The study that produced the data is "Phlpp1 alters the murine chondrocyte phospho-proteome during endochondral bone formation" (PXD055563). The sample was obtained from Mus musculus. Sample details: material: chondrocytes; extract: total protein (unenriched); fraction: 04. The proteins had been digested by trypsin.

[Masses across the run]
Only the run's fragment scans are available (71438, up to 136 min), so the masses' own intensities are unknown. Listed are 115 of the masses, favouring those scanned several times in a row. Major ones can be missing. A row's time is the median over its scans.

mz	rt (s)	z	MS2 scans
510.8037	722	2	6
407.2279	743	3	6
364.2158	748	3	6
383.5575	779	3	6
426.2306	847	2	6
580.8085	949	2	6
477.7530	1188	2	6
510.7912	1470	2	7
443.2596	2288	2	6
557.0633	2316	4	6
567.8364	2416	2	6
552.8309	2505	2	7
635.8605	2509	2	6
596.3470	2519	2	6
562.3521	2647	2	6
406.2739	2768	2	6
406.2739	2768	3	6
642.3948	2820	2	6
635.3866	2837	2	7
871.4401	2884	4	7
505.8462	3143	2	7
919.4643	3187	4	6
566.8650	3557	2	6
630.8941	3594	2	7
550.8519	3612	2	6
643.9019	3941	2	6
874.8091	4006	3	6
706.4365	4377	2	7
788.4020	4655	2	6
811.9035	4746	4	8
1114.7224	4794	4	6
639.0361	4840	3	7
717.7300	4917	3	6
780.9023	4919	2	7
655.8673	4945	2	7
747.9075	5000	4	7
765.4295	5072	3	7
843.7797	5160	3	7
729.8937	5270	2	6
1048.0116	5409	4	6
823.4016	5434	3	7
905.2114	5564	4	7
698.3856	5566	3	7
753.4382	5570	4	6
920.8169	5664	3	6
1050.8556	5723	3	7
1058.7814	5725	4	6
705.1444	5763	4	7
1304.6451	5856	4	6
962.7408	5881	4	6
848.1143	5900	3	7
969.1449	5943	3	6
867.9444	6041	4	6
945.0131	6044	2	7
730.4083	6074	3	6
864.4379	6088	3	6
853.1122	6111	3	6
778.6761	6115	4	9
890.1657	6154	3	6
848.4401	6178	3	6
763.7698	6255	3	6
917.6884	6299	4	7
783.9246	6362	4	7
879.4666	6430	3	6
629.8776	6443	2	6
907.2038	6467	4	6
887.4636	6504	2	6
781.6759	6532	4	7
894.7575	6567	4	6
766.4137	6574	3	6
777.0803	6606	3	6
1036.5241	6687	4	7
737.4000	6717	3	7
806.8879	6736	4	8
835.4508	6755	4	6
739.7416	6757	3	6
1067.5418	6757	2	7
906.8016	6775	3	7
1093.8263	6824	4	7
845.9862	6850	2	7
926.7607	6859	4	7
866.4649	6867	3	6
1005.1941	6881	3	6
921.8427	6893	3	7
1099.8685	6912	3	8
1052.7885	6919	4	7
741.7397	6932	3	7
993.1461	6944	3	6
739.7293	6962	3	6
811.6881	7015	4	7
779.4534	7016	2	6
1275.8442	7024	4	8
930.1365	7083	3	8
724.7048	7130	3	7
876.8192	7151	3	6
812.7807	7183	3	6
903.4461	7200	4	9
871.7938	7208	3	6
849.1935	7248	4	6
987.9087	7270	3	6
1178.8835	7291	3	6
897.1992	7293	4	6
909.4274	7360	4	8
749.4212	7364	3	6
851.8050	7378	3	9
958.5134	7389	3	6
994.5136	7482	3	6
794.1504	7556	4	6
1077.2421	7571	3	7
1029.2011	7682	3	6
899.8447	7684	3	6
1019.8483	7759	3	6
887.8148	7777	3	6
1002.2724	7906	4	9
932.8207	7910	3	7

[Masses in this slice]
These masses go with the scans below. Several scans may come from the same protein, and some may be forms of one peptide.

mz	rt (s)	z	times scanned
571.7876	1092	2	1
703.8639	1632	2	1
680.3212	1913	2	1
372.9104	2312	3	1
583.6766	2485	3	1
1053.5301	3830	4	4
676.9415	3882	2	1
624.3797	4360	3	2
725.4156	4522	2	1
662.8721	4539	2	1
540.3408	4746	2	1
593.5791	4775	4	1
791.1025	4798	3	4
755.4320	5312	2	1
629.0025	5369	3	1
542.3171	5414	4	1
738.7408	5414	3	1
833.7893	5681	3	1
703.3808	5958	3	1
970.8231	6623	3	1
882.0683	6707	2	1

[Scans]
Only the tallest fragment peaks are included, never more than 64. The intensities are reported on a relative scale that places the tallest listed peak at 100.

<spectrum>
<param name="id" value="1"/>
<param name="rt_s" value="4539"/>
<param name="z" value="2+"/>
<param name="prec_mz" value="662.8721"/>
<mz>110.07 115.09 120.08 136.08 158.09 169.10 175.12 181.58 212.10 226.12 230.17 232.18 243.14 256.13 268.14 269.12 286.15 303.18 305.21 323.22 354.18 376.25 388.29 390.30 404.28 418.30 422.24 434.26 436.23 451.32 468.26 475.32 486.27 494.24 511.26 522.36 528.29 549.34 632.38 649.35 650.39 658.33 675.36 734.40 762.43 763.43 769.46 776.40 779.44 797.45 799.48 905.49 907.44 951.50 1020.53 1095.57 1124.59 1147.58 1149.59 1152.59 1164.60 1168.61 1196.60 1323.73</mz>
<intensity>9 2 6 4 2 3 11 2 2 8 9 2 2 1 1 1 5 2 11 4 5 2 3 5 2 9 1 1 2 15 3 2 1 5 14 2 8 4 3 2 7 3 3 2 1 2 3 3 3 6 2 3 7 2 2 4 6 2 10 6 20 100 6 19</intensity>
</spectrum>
Assignments: 120.08 (imm. F) | 158.09 (y1-NH3) | 175.12 (y1) | 286.15 (y2-NH3) | 303.18 (y2) | 305.21 (intact tag) | 354.18 (int. PQQ) | 390.30 (a1) | 418.30 (b1) | 511.26 (y4-NH3) | 528.29 (y4) | 549.34 (b2) | 632.38 (b3-H2O) | 650.39 (b3) | 658.33 (y5-NH3) | 675.36 (y5) | 769.46 (a4) | 776.40 (y6) | 779.44 (b4-H2O) | 797.45 (b4) | 907.44 (y7)
Match: [TMTpro]-IMTFPQQR (near certain)
Source protein: sn-1-specific diacylglycerol lipase ABHD11 (Abhd11, Q8K4F5)

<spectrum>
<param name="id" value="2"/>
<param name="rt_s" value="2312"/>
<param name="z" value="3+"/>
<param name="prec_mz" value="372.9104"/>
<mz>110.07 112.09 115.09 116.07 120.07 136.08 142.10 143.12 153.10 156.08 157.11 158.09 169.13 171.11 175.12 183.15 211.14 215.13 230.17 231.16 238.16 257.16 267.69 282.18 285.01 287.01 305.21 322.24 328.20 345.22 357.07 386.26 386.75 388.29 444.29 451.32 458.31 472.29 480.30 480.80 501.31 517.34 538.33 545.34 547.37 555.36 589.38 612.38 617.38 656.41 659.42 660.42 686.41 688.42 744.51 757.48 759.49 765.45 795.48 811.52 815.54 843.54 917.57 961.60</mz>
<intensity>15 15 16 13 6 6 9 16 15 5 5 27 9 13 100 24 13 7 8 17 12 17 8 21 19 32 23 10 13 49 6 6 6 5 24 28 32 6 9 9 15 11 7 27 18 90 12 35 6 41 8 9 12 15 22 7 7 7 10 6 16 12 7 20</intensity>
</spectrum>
Assignments: 112.09 (imm. R-NH3) | 143.12 (int. AV-CO) | 157.11 (y1-H2O) | 158.09 (y1-NH3) | 171.11 (int. AV) | 175.12 (y1) | 183.15 (int. PI-CO) | 211.14 (int. PI) | 231.16 (b1 2+) | 257.16 (y2-NH3) | 282.18 (int. PIA) | 305.21 (intact tag) | 328.20 (y3-NH3) | 345.22 (y3) | 386.75 (b4 2+) | 458.31 (y4) | 538.33 (y5-NH3) | 545.34 (b2-NH3) | 555.36 (y5) | 656.41 (y6) | 659.42 (b3) | 815.54 (a5) | 843.54 (b5)
Match: [TMTpro]-RTPIAVR (near certain)
Source protein: Catalase (Cat, P24270)

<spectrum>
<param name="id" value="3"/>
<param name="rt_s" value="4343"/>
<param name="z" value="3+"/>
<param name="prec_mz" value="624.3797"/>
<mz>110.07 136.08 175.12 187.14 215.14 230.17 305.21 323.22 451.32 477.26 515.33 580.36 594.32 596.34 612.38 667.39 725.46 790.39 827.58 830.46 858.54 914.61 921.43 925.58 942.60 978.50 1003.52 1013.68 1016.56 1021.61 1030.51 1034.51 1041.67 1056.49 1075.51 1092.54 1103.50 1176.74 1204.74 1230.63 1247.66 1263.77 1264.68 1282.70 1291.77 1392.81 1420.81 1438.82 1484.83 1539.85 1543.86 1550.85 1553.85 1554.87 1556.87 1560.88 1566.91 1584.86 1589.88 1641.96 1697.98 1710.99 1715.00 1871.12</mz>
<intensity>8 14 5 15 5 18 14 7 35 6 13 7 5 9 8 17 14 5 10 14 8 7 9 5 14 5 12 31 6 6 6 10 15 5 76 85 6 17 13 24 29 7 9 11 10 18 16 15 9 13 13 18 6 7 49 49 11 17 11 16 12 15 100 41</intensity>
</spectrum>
Assignments: 136.08 (imm. Y) | 305.21 (intact tag) | 451.32 (y1) | 515.33 (b2-NH3) | 580.36 (y2) | 612.38 (b3-NH3) | 667.39 (y3) | 725.46 (b4-NH3) | 830.46 (y4) | 914.61 (a6) | 925.58 (b6-NH3) | 942.60 (b6) | 1013.68 (a7) | 1016.56 (y6) | 1041.67 (b7) | 1176.74 (a8) | 1204.74 (b8) | 1263.77 (a9) | 1291.77 (b9) | 1392.81 (a10) | 1420.81 (b10) | 1871.12 (precursor)
Match: [TMTpro]-ARPLISVYSEK[TMTpro] (near certain)
Source protein: Large ribosomal subunit protein uL4 (Rpl4, Q9D8E6)

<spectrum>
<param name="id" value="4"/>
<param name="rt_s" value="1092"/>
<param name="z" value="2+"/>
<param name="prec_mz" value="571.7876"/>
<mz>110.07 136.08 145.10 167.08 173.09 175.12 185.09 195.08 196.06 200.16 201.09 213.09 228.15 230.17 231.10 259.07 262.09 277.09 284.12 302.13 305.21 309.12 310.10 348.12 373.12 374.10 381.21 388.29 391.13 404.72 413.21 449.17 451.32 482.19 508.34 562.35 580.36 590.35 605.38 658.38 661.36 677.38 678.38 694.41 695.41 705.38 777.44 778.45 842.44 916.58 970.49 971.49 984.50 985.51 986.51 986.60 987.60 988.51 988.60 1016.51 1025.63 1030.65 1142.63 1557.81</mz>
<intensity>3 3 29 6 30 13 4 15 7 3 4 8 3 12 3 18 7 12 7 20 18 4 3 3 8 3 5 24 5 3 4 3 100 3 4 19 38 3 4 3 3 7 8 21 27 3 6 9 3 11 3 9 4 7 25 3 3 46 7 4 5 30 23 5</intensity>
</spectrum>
Assignments: 145.10 (a2) | 173.09 (b2) | 284.12 (b3-H2O) | 302.13 (b3) | 305.21 (intact tag) | 348.12 (int. AEM[Oxidation]) | 373.12 (int. EM[Oxidation]N-H2O) | 391.13 (int. EM[Oxidation]N) | 449.17 (b4) | 451.32 (y1) | 562.35 (y2-H2O) | 580.36 (y2) | 677.38 (y3-NH3) | 694.41 (y3) | 777.44 (y4-CH4SO) | 970.49 (y5)
Match: TAEM[Oxidation]NEK[TMTpro] (near certain)
Source protein: SWI/SNF-related matrix-associated actin-dependent regulator of chromatin subfamily A member 5 (Smarca5, Q91ZW3)

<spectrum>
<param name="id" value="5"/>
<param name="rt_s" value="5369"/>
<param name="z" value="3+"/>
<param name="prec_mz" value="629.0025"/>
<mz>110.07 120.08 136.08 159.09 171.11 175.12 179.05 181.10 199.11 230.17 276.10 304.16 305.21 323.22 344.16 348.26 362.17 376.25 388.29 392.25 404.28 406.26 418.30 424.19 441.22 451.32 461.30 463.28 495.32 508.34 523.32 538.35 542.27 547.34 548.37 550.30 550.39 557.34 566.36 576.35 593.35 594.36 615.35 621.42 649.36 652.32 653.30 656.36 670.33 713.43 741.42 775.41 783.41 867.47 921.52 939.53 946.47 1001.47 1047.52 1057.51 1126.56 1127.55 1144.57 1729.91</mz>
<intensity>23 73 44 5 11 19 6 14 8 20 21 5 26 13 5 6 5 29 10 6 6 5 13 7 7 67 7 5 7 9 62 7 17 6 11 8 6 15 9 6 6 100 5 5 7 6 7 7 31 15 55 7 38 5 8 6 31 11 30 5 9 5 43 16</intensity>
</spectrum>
Assignments: 110.07 (imm. H) | 120.08 (imm. F) | 136.08 (imm. Y) | 171.11 (int. PT-CO) | 175.12 (y1) | 181.10 (int. PT-H2O) | 199.11 (int. PT) | 304.16 (y2) | 305.21 (intact tag) | 344.16 (int. PTY-H2O) | 348.26 (a1) | 362.17 (int. PTY) | 376.25 (b1) | 424.19 (y3-NH3) | 441.22 (y3) | 495.32 (a2) | 523.32 (b2) | 542.27 (y4) | 566.36 (a3) | 576.35 (b3-H2O) | 594.36 (b3) | 652.32 (y5-H2O) | 653.30 (y5-NH3) | 670.33 (y5) | 713.43 (a4) | 741.42 (b4) | 783.41 (y6) | 921.52 (b6-H2O) | 939.53 (b6) | 946.47 (y7) | 1047.52 (y8) | 1126.56 (y9-H2O) | 1127.55 (y9-NH3) | 1144.57 (y9)
Match: [TMTpro]-AFAFPTYLQTHER (near certain)
Source protein: MKIAA3006 protein (Zfp871, Q80T67)

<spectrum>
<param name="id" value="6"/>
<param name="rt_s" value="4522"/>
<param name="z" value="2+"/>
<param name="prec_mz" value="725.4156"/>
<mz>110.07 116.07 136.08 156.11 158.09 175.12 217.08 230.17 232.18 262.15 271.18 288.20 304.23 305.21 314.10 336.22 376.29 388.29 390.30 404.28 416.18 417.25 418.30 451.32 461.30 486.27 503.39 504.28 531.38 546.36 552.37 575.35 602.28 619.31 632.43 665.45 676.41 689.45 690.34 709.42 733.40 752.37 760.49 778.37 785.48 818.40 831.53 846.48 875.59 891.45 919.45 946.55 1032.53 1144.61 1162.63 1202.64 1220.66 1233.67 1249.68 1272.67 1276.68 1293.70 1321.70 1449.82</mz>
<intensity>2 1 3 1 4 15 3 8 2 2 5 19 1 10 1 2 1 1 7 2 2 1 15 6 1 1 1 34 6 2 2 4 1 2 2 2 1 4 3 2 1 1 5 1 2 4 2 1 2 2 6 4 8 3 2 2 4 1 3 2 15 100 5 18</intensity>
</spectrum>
Assignments: 158.09 (y1-NH3) | 175.12 (y1) | 217.08 (int. SE) | 271.18 (y2-NH3) | 288.20 (y2) | 305.21 (intact tag) | 390.30 (a1) | 417.25 (y3) | 418.30 (b1) | 486.27 (y4-H2O) | 503.39 (a2) | 504.28 (y4) | 531.38 (b2) | 602.28 (y5-NH3) | 619.31 (y5) | 632.43 (b3) | 689.45 (b4) | 690.34 (y6) | 760.49 (b5) | 818.40 (y8) | 831.53 (b6) | 919.45 (y9) | 946.55 (b7) | 1032.53 (y10) | 1144.61 (b9-H2O) | 1162.63 (b9) | 1449.82 (precursor)
Match: [TMTpro]-LITGAADSELR (near certain)
Source protein: WD repeat-containing protein 3 (Wdr3, Q8BHB4)

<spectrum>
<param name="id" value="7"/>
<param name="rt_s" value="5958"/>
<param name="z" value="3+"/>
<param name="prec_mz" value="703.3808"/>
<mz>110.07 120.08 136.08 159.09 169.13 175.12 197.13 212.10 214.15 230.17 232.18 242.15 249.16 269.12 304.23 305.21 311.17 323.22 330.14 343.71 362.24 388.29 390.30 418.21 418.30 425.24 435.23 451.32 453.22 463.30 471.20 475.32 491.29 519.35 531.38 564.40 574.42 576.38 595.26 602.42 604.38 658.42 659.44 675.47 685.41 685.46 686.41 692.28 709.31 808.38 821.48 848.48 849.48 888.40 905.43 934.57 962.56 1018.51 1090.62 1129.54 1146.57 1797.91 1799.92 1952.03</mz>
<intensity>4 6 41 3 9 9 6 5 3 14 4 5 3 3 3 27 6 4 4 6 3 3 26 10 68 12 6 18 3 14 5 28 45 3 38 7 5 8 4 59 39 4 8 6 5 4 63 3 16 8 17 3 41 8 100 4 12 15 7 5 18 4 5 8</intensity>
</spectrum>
Assignments: 136.08 (imm. Y) | 169.13 (int. PV-CO) | 175.12 (y1) | 197.13 (int. PV) | 212.10 (int. PN) | 214.15 (int. LQ-CO) | 242.15 (int. LQ) | 269.12 (int. GPN) | 305.21 (intact tag) | 311.17 (int. PVN) | 390.30 (a1) | 418.21 (y3-NH3) | 418.30 (b1) | 435.23 (y3) | 453.22 (y7 2+) | 471.20 (int. PVNC[Carbamidomethyl]) | 475.32 (b2) | 595.26 (y4) | 658.42 (a4) | 686.41 (b4) | 692.28 (y5-NH3) | 709.31 (y5) | 808.38 (y6) | 821.48 (a5) | 849.48 (b5) | 888.40 (y7-NH3) | 905.43 (y7) | 934.57 (a6) | 962.56 (b6) | 1018.51 (y8) | 1090.62 (b7) | 1129.54 (y9-NH3) | 1146.57 (y9)
Match: [TMTpro]-LGPNYLQIPVNC[Carbamidomethyl]PYR (near certain)
Source protein: Catalase (Cat, P24270)

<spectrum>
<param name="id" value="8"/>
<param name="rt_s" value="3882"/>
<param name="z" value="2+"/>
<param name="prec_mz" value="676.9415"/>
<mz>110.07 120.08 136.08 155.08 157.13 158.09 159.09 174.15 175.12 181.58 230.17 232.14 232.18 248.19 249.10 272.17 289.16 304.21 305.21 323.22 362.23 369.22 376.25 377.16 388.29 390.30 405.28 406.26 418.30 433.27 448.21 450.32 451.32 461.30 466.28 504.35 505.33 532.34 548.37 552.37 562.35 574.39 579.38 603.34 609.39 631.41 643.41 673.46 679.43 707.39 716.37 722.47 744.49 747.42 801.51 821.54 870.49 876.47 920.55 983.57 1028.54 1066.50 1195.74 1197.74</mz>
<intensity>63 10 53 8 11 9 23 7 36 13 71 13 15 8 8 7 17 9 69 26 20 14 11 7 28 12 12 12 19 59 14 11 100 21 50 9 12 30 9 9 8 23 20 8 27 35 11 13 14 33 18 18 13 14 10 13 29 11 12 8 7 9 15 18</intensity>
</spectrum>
Assignments: 305.21 (intact tag) | 405.28 (a1) | 433.27 (b1) | 451.32 (y1) | 504.35 (a2) | 532.34 (b2) | 552.37 (y2) | 609.39 (y3) | 631.41 (b3) | 722.47 (y4) | 744.49 (b4) | 801.51 (b5) | 821.54 (y5)
Match: [TMTpro]-QVVIGTK[TMTpro] (near certain)
Source protein: WD repeat-containing protein 3 (Wdr3, Q8BHB4)

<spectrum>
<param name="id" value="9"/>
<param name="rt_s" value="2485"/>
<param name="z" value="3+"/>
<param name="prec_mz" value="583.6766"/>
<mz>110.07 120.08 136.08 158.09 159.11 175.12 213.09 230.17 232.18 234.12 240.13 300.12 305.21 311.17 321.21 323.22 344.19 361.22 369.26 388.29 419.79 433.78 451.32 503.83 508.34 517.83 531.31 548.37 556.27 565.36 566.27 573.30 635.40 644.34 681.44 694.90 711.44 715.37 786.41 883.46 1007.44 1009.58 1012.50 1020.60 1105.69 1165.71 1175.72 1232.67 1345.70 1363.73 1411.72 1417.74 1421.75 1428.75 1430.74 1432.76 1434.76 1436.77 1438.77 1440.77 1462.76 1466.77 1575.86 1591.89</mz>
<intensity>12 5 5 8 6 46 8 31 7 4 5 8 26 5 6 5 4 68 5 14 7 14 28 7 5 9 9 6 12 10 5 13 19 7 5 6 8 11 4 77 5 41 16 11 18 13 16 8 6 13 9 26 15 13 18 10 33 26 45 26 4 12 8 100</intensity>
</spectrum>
Assignments: 158.09 (y1-NH3) | 175.12 (y1) | 240.13 (int. PAA) | 300.12 (int. PDS) | 305.21 (intact tag) | 311.17 (int. PAAA) | 344.19 (y3-NH3) | 361.22 (y3) | 369.26 (b1 2+) | 433.78 (b2 2+) | 517.83 (b4 2+) | 556.27 (y5-NH3) | 573.30 (y5) | 644.34 (y6) | 694.90 (b8 2+) | 715.37 (y7) | 786.41 (y8) | 883.46 (y9) | 1012.50 (y10) | 1105.69 (b5)
Match: [TMTpro]-K[TMTpro]EPAAAPDSVR (near certain)
Source protein: TAF6-like RNA polymerase II p300/CBP-associated factor-associated factor 65 kDa subunit 6L (Taf6l, Q8R2K4)

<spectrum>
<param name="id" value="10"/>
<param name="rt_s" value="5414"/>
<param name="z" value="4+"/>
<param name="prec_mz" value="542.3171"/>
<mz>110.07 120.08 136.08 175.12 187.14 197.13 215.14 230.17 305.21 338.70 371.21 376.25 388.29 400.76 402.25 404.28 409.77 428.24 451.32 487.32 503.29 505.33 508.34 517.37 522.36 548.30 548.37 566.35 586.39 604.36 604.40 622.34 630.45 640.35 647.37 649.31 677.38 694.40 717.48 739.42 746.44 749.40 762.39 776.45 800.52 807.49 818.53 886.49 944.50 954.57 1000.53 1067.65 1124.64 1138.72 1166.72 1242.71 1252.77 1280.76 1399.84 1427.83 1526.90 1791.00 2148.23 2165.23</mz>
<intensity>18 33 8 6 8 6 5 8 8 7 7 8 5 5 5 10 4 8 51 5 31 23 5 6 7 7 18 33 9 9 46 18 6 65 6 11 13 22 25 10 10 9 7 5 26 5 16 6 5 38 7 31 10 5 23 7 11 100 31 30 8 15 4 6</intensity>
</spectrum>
Assignments: 110.07 (imm. H) | 120.08 (imm. F) | 175.12 (y1) | 305.21 (intact tag) | 376.25 (b1) | 402.25 (y3) | 503.29 (y4) | 586.39 (b3) | 622.34 (y5-H2O) | 640.35 (y5) | 739.42 (y6) | 886.49 (y7) | 954.57 (b6) | 1000.53 (y8) | 1067.65 (b7) | 1138.72 (a8) | 1166.72 (b8) | 1252.77 (a9) | 1280.76 (b9) | 1399.84 (a10) | 1427.83 (b10) | 1526.90 (b11) | 1791.00 (y15)
Match: [TMTpro]-APIRPDIVNFVHTNLR (near certain)
Source protein: Large ribosomal subunit protein uL4 (Rpl4, Q9D8E6)

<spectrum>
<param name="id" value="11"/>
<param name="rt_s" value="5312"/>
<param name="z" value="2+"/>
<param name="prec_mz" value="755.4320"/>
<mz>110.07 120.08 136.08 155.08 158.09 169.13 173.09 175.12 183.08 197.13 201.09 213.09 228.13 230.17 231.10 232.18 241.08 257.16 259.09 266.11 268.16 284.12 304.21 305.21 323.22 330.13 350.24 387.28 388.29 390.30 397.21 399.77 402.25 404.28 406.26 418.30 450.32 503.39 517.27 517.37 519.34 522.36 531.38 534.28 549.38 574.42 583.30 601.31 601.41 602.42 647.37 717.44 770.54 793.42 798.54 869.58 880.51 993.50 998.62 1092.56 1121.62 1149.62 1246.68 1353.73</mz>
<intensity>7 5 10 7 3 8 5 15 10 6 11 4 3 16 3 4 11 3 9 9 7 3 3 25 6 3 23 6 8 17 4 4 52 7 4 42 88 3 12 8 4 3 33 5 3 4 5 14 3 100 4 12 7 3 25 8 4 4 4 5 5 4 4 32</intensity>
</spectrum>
Assignments: 136.08 (imm. Y) | 158.09 (y1-NH3) | 175.12 (y1) | 228.13 (int. GAV) | 257.16 (y2-NH3) | 305.21 (intact tag) | 390.30 (a1) | 402.25 (y4) | 418.30 (b1) | 517.27 (y5) | 517.37 (b2) | 717.44 (b4) | 793.42 (y7) | 880.51 (b5) | 993.50 (y9) | 1092.56 (y10)
Match: [TMTpro]-IVAEYLN[Deamidated]GAVR (near certain)
Source protein: Large ribosomal subunit protein mL43 (Mrpl43, Q99N89)

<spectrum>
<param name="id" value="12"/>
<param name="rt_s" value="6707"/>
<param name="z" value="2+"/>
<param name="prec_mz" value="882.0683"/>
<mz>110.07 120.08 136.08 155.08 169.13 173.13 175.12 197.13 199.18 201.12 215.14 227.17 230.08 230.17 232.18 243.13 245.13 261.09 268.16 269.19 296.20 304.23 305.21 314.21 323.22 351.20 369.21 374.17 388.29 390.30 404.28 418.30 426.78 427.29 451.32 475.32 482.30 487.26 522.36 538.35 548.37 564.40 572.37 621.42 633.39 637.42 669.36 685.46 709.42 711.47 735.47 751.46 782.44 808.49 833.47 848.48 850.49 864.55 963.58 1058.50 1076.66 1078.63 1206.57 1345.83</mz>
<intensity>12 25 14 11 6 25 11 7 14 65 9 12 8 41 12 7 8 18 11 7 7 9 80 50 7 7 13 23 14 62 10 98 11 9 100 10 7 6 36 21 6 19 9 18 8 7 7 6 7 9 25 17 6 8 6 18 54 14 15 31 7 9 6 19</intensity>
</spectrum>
Assignments: 268.16 (int. PGI) | 305.21 (intact tag) | 369.21 (int. PGIT) | 390.30 (a1) | 418.30 (b1) | 451.32 (y1) | 482.30 (int. PGITL) | 538.35 (y2) | 572.37 (b3) | 637.42 (y3) | 685.46 (b4) | 751.46 (y4) | 864.55 (y5) | 1345.83 (y10)
Match: [TMTpro]-IPGITLLNVSK[TMTpro] (near certain)
Source protein: Large ribosomal subunit protein uL4 (Rpl4, Q9D8E6)

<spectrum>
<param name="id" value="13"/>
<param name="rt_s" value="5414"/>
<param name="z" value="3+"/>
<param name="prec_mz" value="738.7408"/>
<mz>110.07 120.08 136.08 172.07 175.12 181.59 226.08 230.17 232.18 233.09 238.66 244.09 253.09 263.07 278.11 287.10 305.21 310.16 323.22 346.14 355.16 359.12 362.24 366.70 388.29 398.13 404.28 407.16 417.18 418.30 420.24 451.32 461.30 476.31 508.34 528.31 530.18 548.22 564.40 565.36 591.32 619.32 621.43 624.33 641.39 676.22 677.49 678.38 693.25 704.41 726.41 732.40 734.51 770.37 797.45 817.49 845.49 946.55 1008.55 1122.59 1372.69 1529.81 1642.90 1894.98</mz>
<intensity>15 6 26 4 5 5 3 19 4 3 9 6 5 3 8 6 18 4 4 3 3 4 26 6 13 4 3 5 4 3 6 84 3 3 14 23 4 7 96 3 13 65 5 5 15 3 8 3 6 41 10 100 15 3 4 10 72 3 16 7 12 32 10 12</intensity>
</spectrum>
Assignments: 136.08 (imm. Y) | 172.07 (int. NG) | 226.08 (int. NE-H2O) | 244.09 (int. NE) | 278.11 (int. YN) | 287.10 (int. DNG) | 305.21 (intact tag) | 359.12 (int. NED) | 362.24 (b1) | 407.16 (int. YNE) | 451.32 (y1) | 564.40 (y2) | 591.32 (a3) | 619.32 (b3) | 677.49 (y3) | 704.41 (a4) | 732.40 (b4) | 734.51 (y4) | 817.49 (a5) | 845.49 (b5) | 946.55 (y6-NH3) | 1008.55 (b6) | 1122.59 (b7)
Match: [TMTpro]-GPC[Carbamidomethyl]IIYNEDNGIIK[TMTpro] (near certain)
Source protein: Large ribosomal subunit protein uL4 (Rpl4, Q9D8E6)

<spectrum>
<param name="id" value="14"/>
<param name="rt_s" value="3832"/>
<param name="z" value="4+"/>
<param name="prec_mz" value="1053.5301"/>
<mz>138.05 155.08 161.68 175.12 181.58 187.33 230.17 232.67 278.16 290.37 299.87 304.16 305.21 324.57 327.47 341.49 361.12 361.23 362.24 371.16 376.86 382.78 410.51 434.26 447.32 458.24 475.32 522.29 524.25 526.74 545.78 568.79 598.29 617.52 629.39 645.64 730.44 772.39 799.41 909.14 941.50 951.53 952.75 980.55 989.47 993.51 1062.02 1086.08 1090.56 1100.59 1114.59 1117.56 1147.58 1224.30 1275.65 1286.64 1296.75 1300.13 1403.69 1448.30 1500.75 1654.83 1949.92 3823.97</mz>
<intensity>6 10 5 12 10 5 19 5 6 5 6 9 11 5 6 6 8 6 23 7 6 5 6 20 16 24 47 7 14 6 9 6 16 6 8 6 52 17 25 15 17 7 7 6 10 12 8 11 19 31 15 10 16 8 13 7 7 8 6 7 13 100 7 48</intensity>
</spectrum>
Assignments: -
Match: not identified

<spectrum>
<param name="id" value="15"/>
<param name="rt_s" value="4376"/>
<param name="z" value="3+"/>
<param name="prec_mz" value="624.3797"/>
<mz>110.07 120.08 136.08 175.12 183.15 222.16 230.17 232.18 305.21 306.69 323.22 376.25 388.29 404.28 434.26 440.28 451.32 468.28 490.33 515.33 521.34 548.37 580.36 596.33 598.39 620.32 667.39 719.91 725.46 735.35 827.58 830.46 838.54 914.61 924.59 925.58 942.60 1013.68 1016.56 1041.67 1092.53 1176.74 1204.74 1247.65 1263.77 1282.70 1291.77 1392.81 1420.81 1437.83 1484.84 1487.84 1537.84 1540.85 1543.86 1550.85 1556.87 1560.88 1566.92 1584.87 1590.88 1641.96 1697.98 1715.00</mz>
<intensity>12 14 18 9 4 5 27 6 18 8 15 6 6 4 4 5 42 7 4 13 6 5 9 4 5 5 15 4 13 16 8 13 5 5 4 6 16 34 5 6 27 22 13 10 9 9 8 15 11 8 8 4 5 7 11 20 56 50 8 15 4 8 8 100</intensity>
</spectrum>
Same precursor as scan 3. Recurring here: that scan's b8, b9, b10, y1, y2, y3, y4 and y6.
Assignments: 136.08 (imm. Y) | 305.21 (intact tag) | 306.69 (b3-NH3 2+) | 376.25 (b1) | 451.32 (y1) | 515.33 (b2-NH3) | 521.34 (b7 2+) | 580.36 (y2) | 667.39 (y3) | 725.46 (b4-NH3) | 830.46 (y4) | 838.54 (b5-NH3) | 914.61 (a6) | 924.59 (b6-H2O) | 925.58 (b6-NH3) | 942.60 (b6) | 1013.68 (a7) | 1016.56 (y6) | 1041.67 (b7) | 1176.74 (a8) | 1204.74 (b8) | 1263.77 (a9) | 1291.77 (b9) | 1392.81 (a10) | 1420.81 (b10)
Match: [TMTpro]-ARPLISVYSEK[TMTpro] (near certain)
Source protein: Large ribosomal subunit protein uL4 (Rpl4, Q9D8E6)

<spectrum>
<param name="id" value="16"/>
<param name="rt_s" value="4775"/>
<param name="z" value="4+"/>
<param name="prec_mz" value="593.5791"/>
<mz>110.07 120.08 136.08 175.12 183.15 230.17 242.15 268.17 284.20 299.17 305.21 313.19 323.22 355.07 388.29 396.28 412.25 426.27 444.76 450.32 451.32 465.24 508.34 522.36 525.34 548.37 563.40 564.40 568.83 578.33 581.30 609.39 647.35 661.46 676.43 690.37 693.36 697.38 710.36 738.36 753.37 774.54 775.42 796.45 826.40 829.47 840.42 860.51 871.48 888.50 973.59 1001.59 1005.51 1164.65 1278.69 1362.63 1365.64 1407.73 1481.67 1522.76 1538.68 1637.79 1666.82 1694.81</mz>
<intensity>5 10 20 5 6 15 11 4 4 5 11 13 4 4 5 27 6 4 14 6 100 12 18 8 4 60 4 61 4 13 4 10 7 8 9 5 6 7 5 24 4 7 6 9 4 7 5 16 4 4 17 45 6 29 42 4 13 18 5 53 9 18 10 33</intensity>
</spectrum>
Assignments: 136.08 (imm. Y) | 284.20 (int. GII) | 305.21 (intact tag) | 444.76 (b5 2+) | 451.32 (y1) | 564.40 (y2) | 753.37 (b10-NH3 2+) | 775.42 (b4) | 860.51 (a5) | 871.48 (b5-NH3) | 888.50 (b5) | 973.59 (a6) | 1001.59 (b6) | 1164.65 (b7) | 1278.69 (b8) | 1407.73 (b9) | 1522.76 (b10) | 1637.79 (b11) | 1666.82 (a12) | 1694.81 (b12)
Match: [TMTpro]-RGPC[Carbamidomethyl]IIYNEDN[Deamidated]GIIK[TMTpro] (very likely)
Source protein: Large ribosomal subunit protein uL4 (Rpl4, Q9D8E6)

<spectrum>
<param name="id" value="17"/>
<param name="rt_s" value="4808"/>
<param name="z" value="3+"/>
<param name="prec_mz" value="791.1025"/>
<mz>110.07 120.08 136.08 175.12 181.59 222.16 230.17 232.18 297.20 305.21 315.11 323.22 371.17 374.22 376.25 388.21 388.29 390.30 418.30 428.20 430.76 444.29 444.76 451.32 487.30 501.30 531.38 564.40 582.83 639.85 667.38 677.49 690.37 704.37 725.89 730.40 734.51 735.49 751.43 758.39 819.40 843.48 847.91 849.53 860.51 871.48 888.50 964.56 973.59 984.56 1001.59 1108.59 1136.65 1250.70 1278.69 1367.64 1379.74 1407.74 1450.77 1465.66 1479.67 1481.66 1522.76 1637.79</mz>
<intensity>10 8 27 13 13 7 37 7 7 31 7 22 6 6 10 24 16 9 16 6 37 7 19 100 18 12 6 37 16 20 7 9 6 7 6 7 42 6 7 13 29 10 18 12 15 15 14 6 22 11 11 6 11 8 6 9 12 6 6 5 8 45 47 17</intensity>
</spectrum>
The same neutral mass as scan 16, in a different charge state. The peaks in common include that scan's b5 2+, b6, b8, b9, b10, b11, y1 and y2.
Assignments: 136.08 (imm. Y) | 305.21 (intact tag) | 315.11 (int. GPC[Carbamidomethyl]) | 371.17 (int. PC[Carbamidomethyl]I) | 388.21 (b4 2+) | 428.20 (int. GPC[Carbamidomethyl]I) | 444.76 (b5 2+) | 451.32 (y1) | 501.30 (b6 2+) | 564.40 (y2) | 582.83 (b7 2+) | 639.85 (b8 2+) | 677.49 (y3) | 704.37 (b9 2+) | 734.51 (y4) | 758.39 (b4-NH3) | 819.40 (b11 2+) | 847.91 (b12 2+) | 849.53 (y5) | 860.51 (a5) | 871.48 (b5-NH3) | 888.50 (b5) | 964.56 (y6) | 973.59 (a6) | 984.56 (b6-NH3) | 1001.59 (b6) | 1250.70 (a8) | 1278.69 (b8) | 1379.74 (a9) | 1407.74 (b9) | 1522.76 (b10) | 1637.79 (b11)
Match: [TMTpro]-RGPC[Carbamidomethyl]IIYNEDN[Deamidated]GIIK[TMTpro] (near certain)
Source protein: Large ribosomal subunit protein uL4 (Rpl4, Q9D8E6)

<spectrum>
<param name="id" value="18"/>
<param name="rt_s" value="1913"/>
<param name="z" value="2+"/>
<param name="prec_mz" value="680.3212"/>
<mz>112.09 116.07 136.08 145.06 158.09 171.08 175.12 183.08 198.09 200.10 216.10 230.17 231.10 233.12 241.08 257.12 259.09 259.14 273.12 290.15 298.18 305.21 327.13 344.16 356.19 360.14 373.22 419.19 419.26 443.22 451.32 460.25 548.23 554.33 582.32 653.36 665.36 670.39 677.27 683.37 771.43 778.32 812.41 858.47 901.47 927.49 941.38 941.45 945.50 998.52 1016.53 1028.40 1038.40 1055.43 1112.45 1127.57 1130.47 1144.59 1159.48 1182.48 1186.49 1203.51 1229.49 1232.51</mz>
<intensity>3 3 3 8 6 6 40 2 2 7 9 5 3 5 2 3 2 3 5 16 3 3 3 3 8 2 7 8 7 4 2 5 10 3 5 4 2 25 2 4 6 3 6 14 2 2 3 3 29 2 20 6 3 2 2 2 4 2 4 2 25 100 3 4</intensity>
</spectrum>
Assignments: 112.09 (imm. R-NH3) | 136.08 (imm. Y) | 158.09 (y1-NH3) | 175.12 (y1) | 273.12 (y2-NH3) | 290.15 (y2) | 305.21 (intact tag) | 360.14 (int. TEE) | 419.19 (y3) | 419.26 (b1) | 548.23 (y4) | 554.33 (a2) | 582.32 (b2) | 665.36 (b3-H2O) | 677.27 (y5) | 683.37 (b3) | 778.32 (y6) | 812.41 (b4) | 941.38 (y7) | 941.45 (b5)
Match: [TMTpro]-NYTEEEDR (near certain)
Source protein: SWI/SNF-related matrix-associated actin-dependent regulator of chromatin subfamily A member 5 (Smarca5, Q91ZW3) (or a close relative)

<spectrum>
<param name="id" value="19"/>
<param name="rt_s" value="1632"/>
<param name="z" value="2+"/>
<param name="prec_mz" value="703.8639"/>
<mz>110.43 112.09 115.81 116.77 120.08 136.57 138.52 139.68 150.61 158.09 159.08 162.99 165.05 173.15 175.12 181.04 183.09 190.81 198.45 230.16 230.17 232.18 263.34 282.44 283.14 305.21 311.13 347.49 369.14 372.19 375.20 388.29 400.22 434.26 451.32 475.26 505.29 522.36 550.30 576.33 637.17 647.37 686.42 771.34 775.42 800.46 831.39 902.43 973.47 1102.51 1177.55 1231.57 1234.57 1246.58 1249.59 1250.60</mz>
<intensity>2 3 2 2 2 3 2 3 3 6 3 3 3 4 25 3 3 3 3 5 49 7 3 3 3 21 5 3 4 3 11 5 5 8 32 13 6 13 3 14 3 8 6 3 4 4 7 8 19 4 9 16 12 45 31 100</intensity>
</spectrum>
Assignments: 112.09 (imm. R-NH3) | 158.09 (y1-NH3) | 175.12 (y1) | 305.21 (intact tag) | 375.20 (y3) | 434.26 (b1) | 505.29 (b2) | 576.33 (b3) | 647.37 (b4) | 775.42 (b5) | 831.39 (y7) | 902.43 (y8) | 973.47 (y9)
Match: [TMTpro]-EAAAQQEAER (near certain)
Source protein: TBC1 domain family member 20 (Tbc1d20, Q9D9I4)

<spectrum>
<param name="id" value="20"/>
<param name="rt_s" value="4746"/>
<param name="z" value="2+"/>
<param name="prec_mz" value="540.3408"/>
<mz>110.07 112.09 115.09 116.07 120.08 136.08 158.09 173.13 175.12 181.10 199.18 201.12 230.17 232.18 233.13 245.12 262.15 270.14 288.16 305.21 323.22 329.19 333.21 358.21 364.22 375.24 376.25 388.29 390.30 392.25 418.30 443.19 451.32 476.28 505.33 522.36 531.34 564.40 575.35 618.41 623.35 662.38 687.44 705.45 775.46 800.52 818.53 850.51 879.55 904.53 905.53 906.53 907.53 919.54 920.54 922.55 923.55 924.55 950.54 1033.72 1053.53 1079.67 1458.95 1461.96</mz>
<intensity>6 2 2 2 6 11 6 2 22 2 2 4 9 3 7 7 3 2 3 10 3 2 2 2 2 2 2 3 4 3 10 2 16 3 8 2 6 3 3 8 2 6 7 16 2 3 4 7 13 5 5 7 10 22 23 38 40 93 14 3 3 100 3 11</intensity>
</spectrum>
Assignments: 112.09 (imm. R-NH3) | 158.09 (y1-NH3) | 175.12 (y1) | 245.12 (y2-NH3) | 262.15 (y2) | 305.21 (intact tag) | 358.21 (y3-NH3) | 375.24 (y3) | 390.30 (a1) | 418.30 (b1) | 505.33 (b2) | 531.34 (precursor-H2O 2+) | 575.35 (y5) | 618.41 (b3) | 662.38 (y6) | 687.44 (b4-H2O) | 705.45 (b4) | 800.52 (b5-H2O) | 818.53 (b5) | 1079.67 (precursor)
Match: [TMTpro]-LSLSLSR (toss-up) or [TMTpro]-ISLSLSR (toss-up)
Source protein: Large ribosomal subunit protein mL43 (Mrpl43, Q99N89) (or a close relative)

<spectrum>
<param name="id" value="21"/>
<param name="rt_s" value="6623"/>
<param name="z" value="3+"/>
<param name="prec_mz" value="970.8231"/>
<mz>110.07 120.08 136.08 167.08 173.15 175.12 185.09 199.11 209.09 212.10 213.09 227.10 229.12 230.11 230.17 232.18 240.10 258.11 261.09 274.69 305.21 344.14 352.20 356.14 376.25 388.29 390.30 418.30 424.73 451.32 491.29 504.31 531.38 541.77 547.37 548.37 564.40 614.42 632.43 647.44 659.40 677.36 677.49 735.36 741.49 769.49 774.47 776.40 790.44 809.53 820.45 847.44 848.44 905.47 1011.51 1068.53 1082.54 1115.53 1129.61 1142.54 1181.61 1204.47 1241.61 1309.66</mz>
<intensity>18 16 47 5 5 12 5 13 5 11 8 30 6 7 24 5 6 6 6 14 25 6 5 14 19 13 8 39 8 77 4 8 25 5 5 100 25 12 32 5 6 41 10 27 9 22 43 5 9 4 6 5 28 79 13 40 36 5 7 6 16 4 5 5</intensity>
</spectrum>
Assignments: 136.08 (imm. Y) | 185.09 (int. DP-CO) | 199.11 (int. PE-CO) | 209.09 (int. PE-H2O) | 213.09 (int. DP) | 227.10 (int. PE) | 229.12 (int. DI) | 230.11 (int. QE-CO) | 240.10 (int. QE-H2O) | 258.11 (int. QE) | 274.69 (y2 2+) | 305.21 (intact tag) | 344.14 (int. DID) | 356.14 (int. PEE) | 376.25 (b1) | 451.32 (y1) | 548.37 (y2) | 659.40 (y3-H2O) | 677.36 (b3) | 774.47 (y4) | 790.44 (b4) | 905.47 (b5) | 1068.53 (b6) | 1129.61 (y7) | 1181.61 (b7) | 1309.66 (b8)
Match: [TMTpro]-AWDIDYLQEIDDPEEPEPK[TMTpro] (near certain)
Source protein: WD repeat-containing protein 3 (Wdr3, Q8BHB4)

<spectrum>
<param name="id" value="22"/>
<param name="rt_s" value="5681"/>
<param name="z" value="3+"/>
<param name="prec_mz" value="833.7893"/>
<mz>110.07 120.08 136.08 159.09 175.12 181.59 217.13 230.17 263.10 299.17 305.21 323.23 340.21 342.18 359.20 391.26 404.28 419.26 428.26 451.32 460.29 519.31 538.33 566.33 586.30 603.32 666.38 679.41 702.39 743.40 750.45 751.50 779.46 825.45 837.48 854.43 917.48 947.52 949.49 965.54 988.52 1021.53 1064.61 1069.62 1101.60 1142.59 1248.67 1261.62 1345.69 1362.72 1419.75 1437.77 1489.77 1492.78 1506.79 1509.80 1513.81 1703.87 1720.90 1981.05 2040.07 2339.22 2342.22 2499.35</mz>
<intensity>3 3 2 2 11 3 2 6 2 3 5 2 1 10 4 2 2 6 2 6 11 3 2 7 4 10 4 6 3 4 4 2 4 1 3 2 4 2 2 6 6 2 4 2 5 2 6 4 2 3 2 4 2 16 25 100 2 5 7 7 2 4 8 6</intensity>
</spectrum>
Assignments: 120.08 (imm. F) | 175.12 (y1) | 305.21 (intact tag) | 404.28 (b1) | 460.29 (y4) | 519.31 (b2) | 666.38 (b3) | 743.40 (y7) | 779.46 (b4) | 854.43 (y8-H2O) | 1142.59 (y10) | 1703.87 (y16-NH3) | 1720.90 (y16) | 1981.05 (y18) | 2040.07 (b16) | 2499.35 (precursor)
Match: [TMTpro]-VDFLPPVGVENREPADATIR (very likely)
Source protein: Mannosyl-oligosaccharide 1,2-alpha-mannosidase IA (Man1a1, P45700)

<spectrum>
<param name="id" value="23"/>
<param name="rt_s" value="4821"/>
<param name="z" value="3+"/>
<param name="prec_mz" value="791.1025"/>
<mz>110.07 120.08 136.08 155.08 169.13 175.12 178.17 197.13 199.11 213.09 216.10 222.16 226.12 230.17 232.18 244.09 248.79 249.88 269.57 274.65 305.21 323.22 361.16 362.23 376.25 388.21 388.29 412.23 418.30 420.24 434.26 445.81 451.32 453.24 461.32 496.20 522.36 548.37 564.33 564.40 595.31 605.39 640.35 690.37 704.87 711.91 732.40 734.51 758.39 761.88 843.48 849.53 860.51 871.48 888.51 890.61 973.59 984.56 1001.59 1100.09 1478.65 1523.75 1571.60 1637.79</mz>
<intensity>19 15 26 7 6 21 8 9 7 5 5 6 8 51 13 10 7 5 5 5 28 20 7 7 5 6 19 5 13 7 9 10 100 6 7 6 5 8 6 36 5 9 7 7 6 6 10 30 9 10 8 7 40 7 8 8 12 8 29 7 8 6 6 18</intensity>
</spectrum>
The same precursor as scan 17 and at about the same time. The peaks in common include scan 17's b4 2+, b5, b6, b11, y1, y2, y4 and y5.
Assignments: 136.08 (imm. Y) | 305.21 (intact tag) | 388.21 (b4 2+) | 451.32 (y1) | 461.32 (b1) | 564.40 (y2) | 734.51 (y4) | 758.39 (b4-NH3) | 761.88 (b10 2+) | 849.53 (y5) | 860.51 (a5) | 871.48 (b5-NH3) | 888.51 (b5) | 973.59 (a6) | 984.56 (b6-NH3) | 1001.59 (b6) | 1637.79 (b11)
Match: [TMTpro]-RGPC[Carbamidomethyl]IIYNEDN[Deamidated]GIIK[TMTpro] (very likely) or [TMTpro]-RGPC[Carbamidomethyl]IIYN[Deamidated]EDNGIIK[TMTpro] (long shot)
Source protein: Large ribosomal subunit protein uL4 (Rpl4, Q9D8E6)

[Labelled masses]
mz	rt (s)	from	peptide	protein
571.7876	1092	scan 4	TAEM[Oxidation]NEK[TMTpro]	Smarca5
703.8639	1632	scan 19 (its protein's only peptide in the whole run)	[TMTpro]-EAAAQQEAER	Tbc1d20 (rests on one peptide)
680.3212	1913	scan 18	[TMTpro]-NYTEEEDR	Smarca5 (or a close relative)
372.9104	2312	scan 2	[TMTpro]-RTPIAVR	Cat
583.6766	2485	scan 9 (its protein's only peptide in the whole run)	[TMTpro]-K[TMTpro]EPAAAPDSVR	Taf6l (rests on one peptide)
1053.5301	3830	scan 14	no label	-
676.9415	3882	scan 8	[TMTpro]-QVVIGTK[TMTpro]	Wdr3
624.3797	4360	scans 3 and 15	[TMTpro]-ARPLISVYSEK[TMTpro]	Rpl4
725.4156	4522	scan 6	[TMTpro]-LITGAADSELR	Wdr3
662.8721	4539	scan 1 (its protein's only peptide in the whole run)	[TMTpro]-IMTFPQQR	Abhd11 (rests on one peptide)
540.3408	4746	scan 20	[TMTpro]-LSLSLSR (I or L uncertain)	Mrpl43 (or a close relative)
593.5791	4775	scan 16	[TMTpro]-RGPC[Carbamidomethyl]IIYNEDN[Deamidated]GIIK[TMTpro]	Rpl4
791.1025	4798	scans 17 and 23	[TMTpro]-RGPC[Carbamidomethyl]IIYNEDN[Deamidated]GIIK[TMTpro]	Rpl4
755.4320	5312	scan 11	[TMTpro]-IVAEYLN[Deamidated]GAVR	Mrpl43
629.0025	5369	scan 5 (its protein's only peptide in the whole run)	[TMTpro]-AFAFPTYLQTHER	Zfp871 (rests on one peptide)
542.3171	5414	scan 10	[TMTpro]-APIRPDIVNFVHTNLR	Rpl4
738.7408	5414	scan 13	[TMTpro]-GPC[Carbamidomethyl]IIYNEDNGIIK[TMTpro]	Rpl4
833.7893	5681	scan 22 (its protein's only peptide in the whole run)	[TMTpro]-VDFLPPVGVENREPADATIR	Man1a1 (rests on one peptide)
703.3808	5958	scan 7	[TMTpro]-LGPNYLQIPVNC[Carbamidomethyl]PYR	Cat
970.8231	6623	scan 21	[TMTpro]-AWDIDYLQEIDDPEEPEPK[TMTpro]	Wdr3
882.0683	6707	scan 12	[TMTpro]-IPGITLLNVSK[TMTpro]	Rpl4

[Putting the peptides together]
- Scans 2 and 7: 2 peptides of Catalase (Cat, P24270). These scans cover residues 106-112 and 366-380 of its 527 residues.
- Scans 3, 10, 12, 13, 15, 16, 17 and 23: 5 peptides of Large ribosomal subunit protein uL4 (Rpl4, Q9D8E6). These scans cover residues 4-14, 30-45, 205-219 and 224-234 of its 419 residues.
- Scans 4 and 18: 2 peptides of SWI/SNF-related matrix-associated actin-dependent regulator of chromatin subfamily A member 5 (Smarca5, Q91ZW3). These scans cover residues 684-690 and 945-952 of its 1051 residues. 1 of the peptides could also come from a close relative.
- Scans 6, 8 and 21: 3 peptides of WD repeat-containing protein 3 (Wdr3, Q8BHB4). These scans cover residues 206-235 and 467-473 of its 942 residues.
- Scans 11 and 20: 2 peptides of Large ribosomal subunit protein mL43 (Mrpl43, Q99N89). These scans cover residues 29-35 and 75-85 of its 183 residues. 1 of the peptides could also come from a close relative.